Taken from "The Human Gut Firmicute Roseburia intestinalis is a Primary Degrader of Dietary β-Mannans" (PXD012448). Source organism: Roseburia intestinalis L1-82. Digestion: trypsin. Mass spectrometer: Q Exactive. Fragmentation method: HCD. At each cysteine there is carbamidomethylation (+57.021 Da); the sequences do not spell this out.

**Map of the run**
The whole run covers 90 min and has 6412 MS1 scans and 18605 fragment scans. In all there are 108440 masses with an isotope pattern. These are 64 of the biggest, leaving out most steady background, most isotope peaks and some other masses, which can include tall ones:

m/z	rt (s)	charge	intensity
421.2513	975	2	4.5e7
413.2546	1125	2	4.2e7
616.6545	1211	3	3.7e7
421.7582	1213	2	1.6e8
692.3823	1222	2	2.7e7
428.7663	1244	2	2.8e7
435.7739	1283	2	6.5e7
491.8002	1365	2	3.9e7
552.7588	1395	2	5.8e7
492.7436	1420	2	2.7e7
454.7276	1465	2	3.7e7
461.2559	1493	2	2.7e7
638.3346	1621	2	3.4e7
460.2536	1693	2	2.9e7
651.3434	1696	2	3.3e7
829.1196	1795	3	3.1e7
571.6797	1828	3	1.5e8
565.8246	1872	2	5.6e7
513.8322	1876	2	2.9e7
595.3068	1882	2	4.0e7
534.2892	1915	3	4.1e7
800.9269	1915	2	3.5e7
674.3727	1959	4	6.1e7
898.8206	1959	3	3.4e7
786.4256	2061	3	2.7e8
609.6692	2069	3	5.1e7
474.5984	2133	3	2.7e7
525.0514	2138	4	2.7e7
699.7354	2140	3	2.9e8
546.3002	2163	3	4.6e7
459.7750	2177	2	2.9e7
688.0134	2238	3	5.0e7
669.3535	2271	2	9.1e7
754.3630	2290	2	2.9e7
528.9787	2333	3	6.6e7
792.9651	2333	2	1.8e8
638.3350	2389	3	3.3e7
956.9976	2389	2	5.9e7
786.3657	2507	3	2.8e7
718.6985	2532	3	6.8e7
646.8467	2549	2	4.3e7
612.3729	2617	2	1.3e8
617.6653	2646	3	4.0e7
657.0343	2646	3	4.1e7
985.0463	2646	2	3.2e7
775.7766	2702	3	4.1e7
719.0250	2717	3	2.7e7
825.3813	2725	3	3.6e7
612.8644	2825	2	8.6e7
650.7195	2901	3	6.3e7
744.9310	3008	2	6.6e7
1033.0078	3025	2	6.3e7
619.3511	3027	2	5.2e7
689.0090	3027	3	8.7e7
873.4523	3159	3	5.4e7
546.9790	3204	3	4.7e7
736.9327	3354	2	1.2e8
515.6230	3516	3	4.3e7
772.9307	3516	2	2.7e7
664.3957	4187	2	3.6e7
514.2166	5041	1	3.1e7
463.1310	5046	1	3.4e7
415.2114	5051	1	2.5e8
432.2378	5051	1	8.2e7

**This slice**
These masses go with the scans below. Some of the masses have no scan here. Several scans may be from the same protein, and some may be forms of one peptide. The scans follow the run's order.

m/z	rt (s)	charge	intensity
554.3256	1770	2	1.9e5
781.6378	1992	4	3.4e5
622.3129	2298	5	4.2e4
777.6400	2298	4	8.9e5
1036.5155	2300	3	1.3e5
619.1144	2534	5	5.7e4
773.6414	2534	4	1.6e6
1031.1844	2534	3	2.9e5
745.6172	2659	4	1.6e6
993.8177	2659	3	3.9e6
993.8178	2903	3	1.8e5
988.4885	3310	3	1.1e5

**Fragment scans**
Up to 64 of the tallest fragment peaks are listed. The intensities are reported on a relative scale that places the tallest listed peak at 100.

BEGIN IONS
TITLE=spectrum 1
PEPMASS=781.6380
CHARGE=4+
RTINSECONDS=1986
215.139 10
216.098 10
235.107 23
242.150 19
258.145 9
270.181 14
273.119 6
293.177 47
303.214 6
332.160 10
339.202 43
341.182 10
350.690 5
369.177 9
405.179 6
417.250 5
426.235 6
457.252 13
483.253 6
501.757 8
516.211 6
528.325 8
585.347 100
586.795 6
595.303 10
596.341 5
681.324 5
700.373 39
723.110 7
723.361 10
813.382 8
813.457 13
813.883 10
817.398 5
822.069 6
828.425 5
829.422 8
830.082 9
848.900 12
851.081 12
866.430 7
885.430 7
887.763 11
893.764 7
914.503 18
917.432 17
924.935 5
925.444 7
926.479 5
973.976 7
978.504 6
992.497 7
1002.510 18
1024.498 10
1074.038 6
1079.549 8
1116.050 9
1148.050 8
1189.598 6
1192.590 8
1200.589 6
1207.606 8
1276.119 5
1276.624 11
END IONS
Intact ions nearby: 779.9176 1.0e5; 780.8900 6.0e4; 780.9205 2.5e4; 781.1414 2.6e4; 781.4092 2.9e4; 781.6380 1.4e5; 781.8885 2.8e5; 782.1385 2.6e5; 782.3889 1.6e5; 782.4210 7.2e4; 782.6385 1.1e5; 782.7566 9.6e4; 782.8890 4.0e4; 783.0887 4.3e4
Interpreted peaks: 585.347 = y5; 293.177 = y5^2; 339.202 = int. PIQ; 700.373 = y6; 235.107 = b2; 242.150 = int. IQ; 914.503 = y8; 917.432 = y16^2; 813.457 = y7; 851.081 = y23^3; 848.900 = y15^2; 1276.624 = y23^2 isotope; 595.303 = y10^2; 215.139 = int. TI; 723.361 = y26^4 isotope; 813.883 = y14^2 isotope; 332.160 = b3; 216.098 = int. QS; 1024.498 = y18^2; 258.145 = int. SGI; 813.382 = y14^2; 528.325 = y4; 893.764 = y24^3; 885.430 = y16-64^2; 992.497 = y18-64^2; 973.976 = y17^2; 723.110 = y26^4; 822.069 = y22^3; 426.235 = int. PIQS; 405.179 = int. SGIM[Oxidation]; 1189.598 = y10; 273.119 = int. QSG; 483.253 = int. PIQSG; 303.214 = y2; 1074.038 = y19^2; 586.795 = y10-17^2; 1276.119 = y23^2; 681.324 = y12^2; 596.341 = int. PIQSGI; 350.690 = y6^2
Suggested sequence: YAPIQSGIM[Oxidation]VTIHAYTGDQM[Oxidation]TLDGPQRK (99%)
Protein: Glyceraldehyde-3-phosphate dehydrogenase (gap, C7GDN3)

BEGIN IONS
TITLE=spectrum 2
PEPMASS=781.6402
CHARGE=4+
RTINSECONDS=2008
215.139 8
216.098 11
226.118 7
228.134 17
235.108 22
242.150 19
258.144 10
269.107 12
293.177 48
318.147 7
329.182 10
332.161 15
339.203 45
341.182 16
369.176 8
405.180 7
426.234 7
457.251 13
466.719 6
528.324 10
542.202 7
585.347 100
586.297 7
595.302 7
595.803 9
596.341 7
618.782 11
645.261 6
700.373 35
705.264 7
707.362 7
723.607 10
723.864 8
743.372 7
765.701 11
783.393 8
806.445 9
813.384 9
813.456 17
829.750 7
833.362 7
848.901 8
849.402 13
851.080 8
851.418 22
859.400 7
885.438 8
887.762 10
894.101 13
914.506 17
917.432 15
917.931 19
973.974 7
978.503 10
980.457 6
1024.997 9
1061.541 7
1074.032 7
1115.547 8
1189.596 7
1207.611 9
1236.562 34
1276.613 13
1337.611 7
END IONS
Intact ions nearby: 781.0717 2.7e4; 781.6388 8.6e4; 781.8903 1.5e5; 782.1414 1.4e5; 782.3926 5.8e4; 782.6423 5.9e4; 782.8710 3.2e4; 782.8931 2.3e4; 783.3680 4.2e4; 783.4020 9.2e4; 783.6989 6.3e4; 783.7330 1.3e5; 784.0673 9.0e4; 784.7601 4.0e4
Same precursor as scan 1 and at about the same time. Recurring here: scan 1's y10, y10^2, y14^2, y15^2, y16^2, y17^2, y19^2 and y23^3.
Interpreted peaks: 585.347 = y5; 293.177 = y5^2; 339.203 = int. PIQ; 700.373 = y6; 235.108 = b2; 851.418 = y23^3 isotope; 242.150 = int. IQ; 917.931 = y16^2 isotope; 914.506 = y8; 813.456 = y7; 917.432 = y16^2; 332.161 = b3; 849.402 = y15^2 isotope; 216.098 = int. QS; 329.182 = int. IQS; 258.144 = int. SGI; 528.324 = y4; 595.803 = y10^2 isotope; 813.384 = y14^2; 848.901 = y15^2; 215.139 = int. TI; 851.080 = y23^3; 885.438 = y16-64^2; 595.302 = y10^2; 973.974 = y17^2; 1074.032 = y19^2; 318.147 = int. GIM[Oxidation]; 226.118 = int. PQ; 586.297 = y10-18^2; 426.234 = int. PIQS; 405.180 = int. SGIM[Oxidation]; 1189.596 = y10; 1061.541 = y9; 596.341 = int. PIQSGI
Suggested sequence: YAPIQSGIM[Oxidation]VTIHAYTGDQM[Oxidation]TLDGPQRK (99%)
Protein: Glyceraldehyde-3-phosphate dehydrogenase (gap, C7GDN3)

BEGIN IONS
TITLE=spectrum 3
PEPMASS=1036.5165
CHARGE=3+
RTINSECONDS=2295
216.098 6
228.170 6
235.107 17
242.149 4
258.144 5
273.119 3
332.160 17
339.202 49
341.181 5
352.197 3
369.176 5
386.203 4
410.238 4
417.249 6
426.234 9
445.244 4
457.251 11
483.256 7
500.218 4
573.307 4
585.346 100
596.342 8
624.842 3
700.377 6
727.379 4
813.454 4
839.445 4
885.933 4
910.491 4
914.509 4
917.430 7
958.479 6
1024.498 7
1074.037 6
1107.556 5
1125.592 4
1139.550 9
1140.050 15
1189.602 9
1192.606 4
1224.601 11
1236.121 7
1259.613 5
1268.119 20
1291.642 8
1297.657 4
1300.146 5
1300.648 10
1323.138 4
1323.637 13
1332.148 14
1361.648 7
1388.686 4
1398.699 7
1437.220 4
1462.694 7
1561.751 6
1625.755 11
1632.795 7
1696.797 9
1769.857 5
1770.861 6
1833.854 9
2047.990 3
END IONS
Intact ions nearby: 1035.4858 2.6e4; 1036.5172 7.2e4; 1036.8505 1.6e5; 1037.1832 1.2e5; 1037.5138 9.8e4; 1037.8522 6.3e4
Against scan 1, the neutral mass is about 16.00 Da lighter. Shared peaks include that scan's y5, y6, y7, y8, y10, y16^2, y18^2 and y19^2. Moved by the same mass, divided by the ion's charge: scan 1's y23^2 to 1268.119.
Interpreted peaks: 585.346 = y5; 339.202 = int. PIQ; 1268.119 = y23^2; 332.160 = b3; 235.107 = b2; 1140.050 = y20^2 isotope; 1332.148 = y24^2; 1323.637 = y24-17^2; 1224.601 = y22^2; 1625.755 = y14; 1300.648 = y24-64^2 isotope; 1139.550 = y20^2; 1696.797 = y15; 1833.854 = y16; 426.234 = int. PIQS; 1189.602 = y10; 596.342 = int. PIQSGI; 483.256 = int. PIQSG; 1236.121 = y23-64^2; 1361.648 = y12; 1398.699 = y13-64; 917.430 = y16^2; 1462.694 = y13; 1024.498 = y18^2; 1632.795 = y15-64; 417.249 = a4; 1770.861 = y16-64 isotope; 216.098 = int. QS; 700.377 = y6; 958.479 = y26^3; 1074.037 = y19^2; 1561.751 = y14-64; 258.144 = int. SGI; 1107.556 = y20-64^2; 1769.857 = y16-64; 1300.146 = y24-64^2; 1259.613 = y23-17^2; 813.454 = y7; 1192.606 = y22-64^2; 242.149 = int. IQ; 386.203 = int. IQSG; 914.509 = y8; 1388.686 = y25^2; 1323.138 = y24-18^2; 1437.220 = y26^2; 573.307 = b5; 1297.657 = y12-64; 410.238 = int. APIQ; 445.244 = b4; 273.119 = int. QSG; 352.197 = int. TIH; 2047.990 = y18
Suggested sequence: YAPIQSGIMVTIHAYTGDQM[Oxidation]TLDGPQRK (99%)
Protein: Glyceraldehyde-3-phosphate dehydrogenase (gap, C7GDN3)

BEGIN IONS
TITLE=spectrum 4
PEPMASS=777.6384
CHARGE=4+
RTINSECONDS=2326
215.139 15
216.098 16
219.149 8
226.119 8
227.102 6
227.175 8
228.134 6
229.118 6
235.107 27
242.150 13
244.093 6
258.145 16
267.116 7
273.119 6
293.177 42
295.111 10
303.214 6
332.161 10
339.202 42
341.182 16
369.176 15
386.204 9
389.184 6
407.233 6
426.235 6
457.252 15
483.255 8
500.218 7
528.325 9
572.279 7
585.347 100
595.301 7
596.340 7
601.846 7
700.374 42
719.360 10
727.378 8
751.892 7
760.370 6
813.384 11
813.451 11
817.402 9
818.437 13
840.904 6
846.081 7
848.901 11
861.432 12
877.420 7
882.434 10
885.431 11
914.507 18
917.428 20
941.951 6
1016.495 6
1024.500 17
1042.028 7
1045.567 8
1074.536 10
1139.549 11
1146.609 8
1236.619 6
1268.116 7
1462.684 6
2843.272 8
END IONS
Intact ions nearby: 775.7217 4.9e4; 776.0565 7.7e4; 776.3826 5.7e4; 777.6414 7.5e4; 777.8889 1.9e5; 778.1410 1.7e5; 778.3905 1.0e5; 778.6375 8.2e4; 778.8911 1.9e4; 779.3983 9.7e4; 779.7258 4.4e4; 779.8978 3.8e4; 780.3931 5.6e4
Same neutral mass as scan 3, in a different charge state. Recurring here: scan 3's y6, y7, y8, y13, y16^2, y18^2, y20^2 and y23^2.
Interpreted peaks: 585.347 = y5; 339.202 = int. PIQ; 293.177 = y5^2; 700.374 = y6; 235.107 = b2; 917.428 = y16^2; 914.507 = y8; 1024.500 = y18^2; 216.098 = int. QS; 258.145 = int. SGI; 215.139 = int. TI; 242.150 = int. IQ; 885.431 = y16-64^2; 848.901 = y15^2; 1139.549 = y20^2; 813.451 = y7; 813.384 = y14^2; 332.161 = b3; 386.204 = int. IQSG; 528.325 = y4; 226.119 = int. PQ; 483.255 = int. PIQSG; 596.340 = int. PIQSGI; 1268.116 = y23^2; 595.301 = y10^2; 389.184 = int. SGIM; 426.235 = int. PIQS; 407.233 = y7^2; 303.214 = y2; 273.119 = int. QSG; 229.118 = int. LD; 1462.684 = y13; 244.093 = int. DQ
Suggested sequence: YAPIQSGIMVTIHAYTGDQM[Oxidation]TLDGPQRK (99%)
Protein: Glyceraldehyde-3-phosphate dehydrogenase (gap, C7GDN3)

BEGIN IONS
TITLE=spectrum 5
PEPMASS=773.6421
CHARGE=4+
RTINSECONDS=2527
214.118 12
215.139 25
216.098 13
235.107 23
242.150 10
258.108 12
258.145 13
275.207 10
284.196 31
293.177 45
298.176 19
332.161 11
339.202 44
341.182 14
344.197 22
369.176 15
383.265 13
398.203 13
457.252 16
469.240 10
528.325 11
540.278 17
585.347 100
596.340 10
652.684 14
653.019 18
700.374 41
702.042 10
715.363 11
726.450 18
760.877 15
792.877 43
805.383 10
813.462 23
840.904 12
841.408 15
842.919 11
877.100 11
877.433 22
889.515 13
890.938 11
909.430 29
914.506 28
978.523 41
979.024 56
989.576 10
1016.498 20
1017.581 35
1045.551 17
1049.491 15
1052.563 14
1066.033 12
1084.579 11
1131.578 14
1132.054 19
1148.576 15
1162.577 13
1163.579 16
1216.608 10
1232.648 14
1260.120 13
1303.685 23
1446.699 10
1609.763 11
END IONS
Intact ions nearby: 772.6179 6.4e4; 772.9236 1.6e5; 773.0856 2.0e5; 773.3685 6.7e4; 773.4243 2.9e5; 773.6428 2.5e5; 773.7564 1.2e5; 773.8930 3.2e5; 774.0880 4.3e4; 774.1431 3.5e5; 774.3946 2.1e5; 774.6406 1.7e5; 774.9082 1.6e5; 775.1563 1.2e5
Against scan 4, this peptide measures about 15.99 Da lighter. Recurring here: scan 4's b2, b3, y4, y5, y5^2, y6, y7 and y8. Moved by the same mass, divided by the ion's charge: that scan's y13 to 1446.699, y14^2 to 805.383, y15^2 to 840.904, y16^2 to 909.430, y18^2 to 1016.498.
Interpreted peaks: 585.347 = y5; 293.177 = y5^2; 339.202 = int. PIQ; 700.374 = y6; 909.430 = y16^2; 914.506 = y8; 235.107 = b2; 813.462 = y7; 1016.498 = y18^2; 1045.551 = y9; 841.408 = y15^2 isotope; 258.145 = int. SGI; 1260.120 = y23^2; 1066.033 = y19^2; 840.904 = y15^2; 1609.763 = y14; 528.325 = y4; 332.161 = b3; 805.383 = y14^2; 1216.608 = y22^2; 596.340 = int. PIQSGI; 1446.699 = y13
Suggested sequence: YAPIQSGIMVTIHAYTGDQMTLDGPQRK (99%)
Protein: Glyceraldehyde-3-phosphate dehydrogenase (gap, C7GDN3)
Apparently also in the isolation window: ALVVLNDMDTNVIK, charge 2, m/z 772.92; its peaks: 284.196 = b3; 383.265 = b4; 1049.491 = y9; 1162.577 = y10

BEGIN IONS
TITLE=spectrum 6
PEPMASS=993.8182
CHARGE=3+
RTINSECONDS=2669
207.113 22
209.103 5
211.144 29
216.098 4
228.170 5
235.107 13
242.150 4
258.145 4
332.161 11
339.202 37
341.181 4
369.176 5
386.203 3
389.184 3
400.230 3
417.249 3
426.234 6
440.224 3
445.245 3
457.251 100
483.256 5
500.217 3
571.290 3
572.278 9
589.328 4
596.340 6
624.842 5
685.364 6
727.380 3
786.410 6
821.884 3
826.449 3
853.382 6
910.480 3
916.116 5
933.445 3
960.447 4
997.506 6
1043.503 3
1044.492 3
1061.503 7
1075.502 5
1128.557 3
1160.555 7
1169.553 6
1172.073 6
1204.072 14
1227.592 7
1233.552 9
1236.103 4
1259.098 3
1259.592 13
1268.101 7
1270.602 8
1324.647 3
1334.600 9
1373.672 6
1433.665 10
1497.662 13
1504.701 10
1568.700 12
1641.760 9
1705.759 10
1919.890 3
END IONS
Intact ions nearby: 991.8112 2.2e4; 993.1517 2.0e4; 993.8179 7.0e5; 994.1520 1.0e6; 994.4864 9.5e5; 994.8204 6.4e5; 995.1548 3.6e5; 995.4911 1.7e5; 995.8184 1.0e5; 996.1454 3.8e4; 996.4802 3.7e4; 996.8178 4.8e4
Relative to scan 4, the neutral mass is about 128.09 Da lighter. Shared peaks include scan 4's b2 and b3. Moved by the same mass: that scan's y4 to 400.230 (y3 here), y5 to 457.251 (y4 here), y6 to 572.278 (y5 here), y7 to 685.364 (y6 here), y8 to 786.410 (y7 here).
Interpreted peaks: 457.251 = y4; 339.202 = int. PIQ; 211.144 = int. PI; 207.113 = a2; 1204.072 = y22^2; 235.107 = b2; 1259.592 = y23-17^2; 1497.662 = y13; 1568.700 = y14; 332.161 = b3; 1705.759 = y15; 1504.701 = y14-64; 1433.665 = y13-64; 572.278 = y5; 1334.600 = y12; 1233.552 = y11; 1641.760 = y15-64; 1270.602 = y12-64; 1268.101 = y23^2; 1061.503 = y9; 1160.555 = y21^2; 853.382 = y15^2; 786.410 = y7; 426.234 = int. PIQS; 1169.553 = y11-64; 997.506 = y9-64; 596.340 = int. PIQSGI; 1172.073 = y22-64^2; 685.364 = y6; 1075.502 = y19^2; 483.256 = int. PIQSG; 209.103 = int. HA; 216.098 = int. QS; 258.145 = int. SGI; 1236.103 = y23-64^2; 242.150 = int. IQ; 960.447 = y17^2; 400.230 = y3; 1043.503 = y19-64^2; 386.203 = int. IQSG; 389.184 = int. SGIM; 417.249 = a4; 1919.890 = y17; 440.224 = y4-17; 445.245 = b4; 1128.557 = y21-64^2; 933.445 = y8; 1324.647 = y24^2; 1259.098 = y23-18^2
Suggested sequence: YAPIQSGIMVTIHAYTGDQM[Oxidation]TLDGPQR (99%)
Protein: Glyceraldehyde-3-phosphate dehydrogenase (gap, C7GDN3)

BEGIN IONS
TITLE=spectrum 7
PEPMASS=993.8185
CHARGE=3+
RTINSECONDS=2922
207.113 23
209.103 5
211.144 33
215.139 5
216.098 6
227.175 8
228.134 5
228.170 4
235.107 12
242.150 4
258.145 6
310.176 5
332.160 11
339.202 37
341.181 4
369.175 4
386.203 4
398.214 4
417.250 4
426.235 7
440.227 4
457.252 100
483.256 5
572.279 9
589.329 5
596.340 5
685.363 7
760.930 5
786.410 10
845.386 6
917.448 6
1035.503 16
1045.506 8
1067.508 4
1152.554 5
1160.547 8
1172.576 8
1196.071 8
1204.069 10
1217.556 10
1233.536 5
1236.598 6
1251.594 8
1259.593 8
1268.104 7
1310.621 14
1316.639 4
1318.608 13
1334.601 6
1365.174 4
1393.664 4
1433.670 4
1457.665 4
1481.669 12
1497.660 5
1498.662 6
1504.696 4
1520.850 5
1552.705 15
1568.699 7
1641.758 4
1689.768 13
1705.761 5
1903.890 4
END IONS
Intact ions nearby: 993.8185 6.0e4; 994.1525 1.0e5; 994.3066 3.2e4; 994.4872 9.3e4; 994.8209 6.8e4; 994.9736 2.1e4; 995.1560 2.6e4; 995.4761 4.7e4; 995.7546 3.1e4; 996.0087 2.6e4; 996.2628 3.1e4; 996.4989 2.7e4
The same precursor as scan 6, but 4 min later. A modification may sit on another residue here, which would move the fragments between the two sites. The peaks in common include scan 6's b2, b3, y4, y5, y6, y7, y22^2 and y23^2.
Interpreted peaks: 457.252 = y4; 339.202 = int. PIQ; 211.144 = int. PI; 207.113 = a2; 1552.705 = y14; 1318.608 = y12; 1689.768 = y15; 1481.669 = y13; 235.107 = b2; 332.160 = b3; 1217.556 = y11; 786.410 = y7; 1204.069 = y22^2; 572.279 = y5; 1045.506 = y9; 1196.071 = b22-17^2; 1259.593 = y23-17^2; 426.235 = int. PIQS; 685.363 = y6; 1268.104 = y23^2; 216.098 = int. QS; 845.386 = y15^2; 258.145 = int. SGI; 917.448 = y8; 596.340 = int. PIQSGI; 215.139 = int. TI; 483.256 = int. PIQSG; 209.103 = int. HA; 440.227 = y4-17; 242.150 = int. IQ; 386.203 = int. IQSG; 1903.890 = y17
Suggested sequence: YAPIQSGIM[Oxidation]VTIHAYTGDQMTLDGPQR (99%)
Protein: Glyceraldehyde-3-phosphate dehydrogenase (gap, C7GDN3)

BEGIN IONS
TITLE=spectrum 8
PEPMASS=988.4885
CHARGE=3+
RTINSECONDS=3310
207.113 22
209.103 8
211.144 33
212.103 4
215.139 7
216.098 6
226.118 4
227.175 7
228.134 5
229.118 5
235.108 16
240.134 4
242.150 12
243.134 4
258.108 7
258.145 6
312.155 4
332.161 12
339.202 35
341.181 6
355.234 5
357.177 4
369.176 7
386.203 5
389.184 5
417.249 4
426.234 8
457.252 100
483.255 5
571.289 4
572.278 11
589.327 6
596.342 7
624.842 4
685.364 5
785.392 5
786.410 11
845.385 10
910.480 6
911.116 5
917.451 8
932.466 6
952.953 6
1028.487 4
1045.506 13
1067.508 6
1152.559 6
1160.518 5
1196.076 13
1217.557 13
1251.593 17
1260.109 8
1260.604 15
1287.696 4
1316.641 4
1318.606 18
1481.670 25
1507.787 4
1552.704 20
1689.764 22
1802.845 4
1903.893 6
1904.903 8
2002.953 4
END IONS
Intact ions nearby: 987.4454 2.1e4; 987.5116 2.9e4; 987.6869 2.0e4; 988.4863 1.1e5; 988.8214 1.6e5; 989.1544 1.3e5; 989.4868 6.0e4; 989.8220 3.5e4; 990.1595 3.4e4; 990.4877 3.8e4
Relative to scan 6, this peptide measures about 15.99 Da lighter. Shared peaks include scan 6's b2, b3, y4, y5, y6 and y7. Moved by the same mass: that scan's y8 to 917.451, y9 to 1045.506, y11 to 1217.557, y12 to 1318.606, y13 to 1481.670.
Interpreted peaks: 457.252 = y4; 339.202 = int. PIQ; 211.144 = int. PI; 1481.670 = y13; 1689.764 = y15; 207.113 = a2; 1552.704 = y14; 1318.606 = y12; 1251.593 = y23-17^2; 235.108 = b2; 1260.604 = y23^2 isotope; 1217.557 = y11; 1196.076 = y22^2; 1045.506 = y9; 332.161 = b3; 242.150 = int. IQ; 786.410 = y7; 572.278 = y5; 845.385 = y15^2; 1904.903 = y17 isotope; 1260.109 = y23^2; 426.234 = int. PIQS; 917.451 = y8; 209.103 = int. HA; 596.342 = int. PIQSGI; 215.139 = int. TI; 258.145 = int. SGI; 1067.508 = y19^2; 1903.893 = y17; 1152.559 = y21^2; 216.098 = int. QS; 386.203 = int. IQSG; 483.255 = int. PIQSG; 229.118 = int. LD; 685.364 = y6; 389.184 = int. SGIM; 240.134 = int. SGI-18; 1316.641 = y24^2; 1802.845 = y16; 1028.487 = y9-17; 226.118 = int. PQ; 2002.953 = y18
Suggested sequence: YAPIQSGIMVTIHAYTGDQMTLDGPQR (99%)
Protein: Glyceraldehyde-3-phosphate dehydrogenase (gap, C7GDN3)

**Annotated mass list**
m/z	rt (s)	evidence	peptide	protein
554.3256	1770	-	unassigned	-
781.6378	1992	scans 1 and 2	YAPIQSGIM[Oxidation]VTIHAYTGDQM[Oxidation]TLDGPQRK	gap
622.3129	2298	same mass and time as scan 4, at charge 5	YAPIQSGIMVTIHAYTGDQM[Oxidation]TLDGPQRK	gap
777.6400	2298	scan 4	YAPIQSGIMVTIHAYTGDQM[Oxidation]TLDGPQRK	gap
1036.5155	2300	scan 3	YAPIQSGIMVTIHAYTGDQM[Oxidation]TLDGPQRK	gap
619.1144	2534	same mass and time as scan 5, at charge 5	YAPIQSGIMVTIHAYTGDQMTLDGPQRK	gap
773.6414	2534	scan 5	YAPIQSGIMVTIHAYTGDQMTLDGPQRK	gap
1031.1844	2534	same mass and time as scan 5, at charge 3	YAPIQSGIMVTIHAYTGDQMTLDGPQRK	gap
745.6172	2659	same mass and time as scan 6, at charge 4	YAPIQSGIMVTIHAYTGDQM[Oxidation]TLDGPQR	gap
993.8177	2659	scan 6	YAPIQSGIMVTIHAYTGDQM[Oxidation]TLDGPQR	gap
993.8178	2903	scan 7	YAPIQSGIM[Oxidation]VTIHAYTGDQMTLDGPQR	gap
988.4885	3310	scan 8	YAPIQSGIMVTIHAYTGDQMTLDGPQR	gap

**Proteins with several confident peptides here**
- Scans 1, 2, 3, 4, 5, 6, 7 and 8: 2 peptides of Glyceraldehyde-3-phosphate dehydrogenase (gap, C7GDN3). These scans cover residues 168-195 of its 338 residues.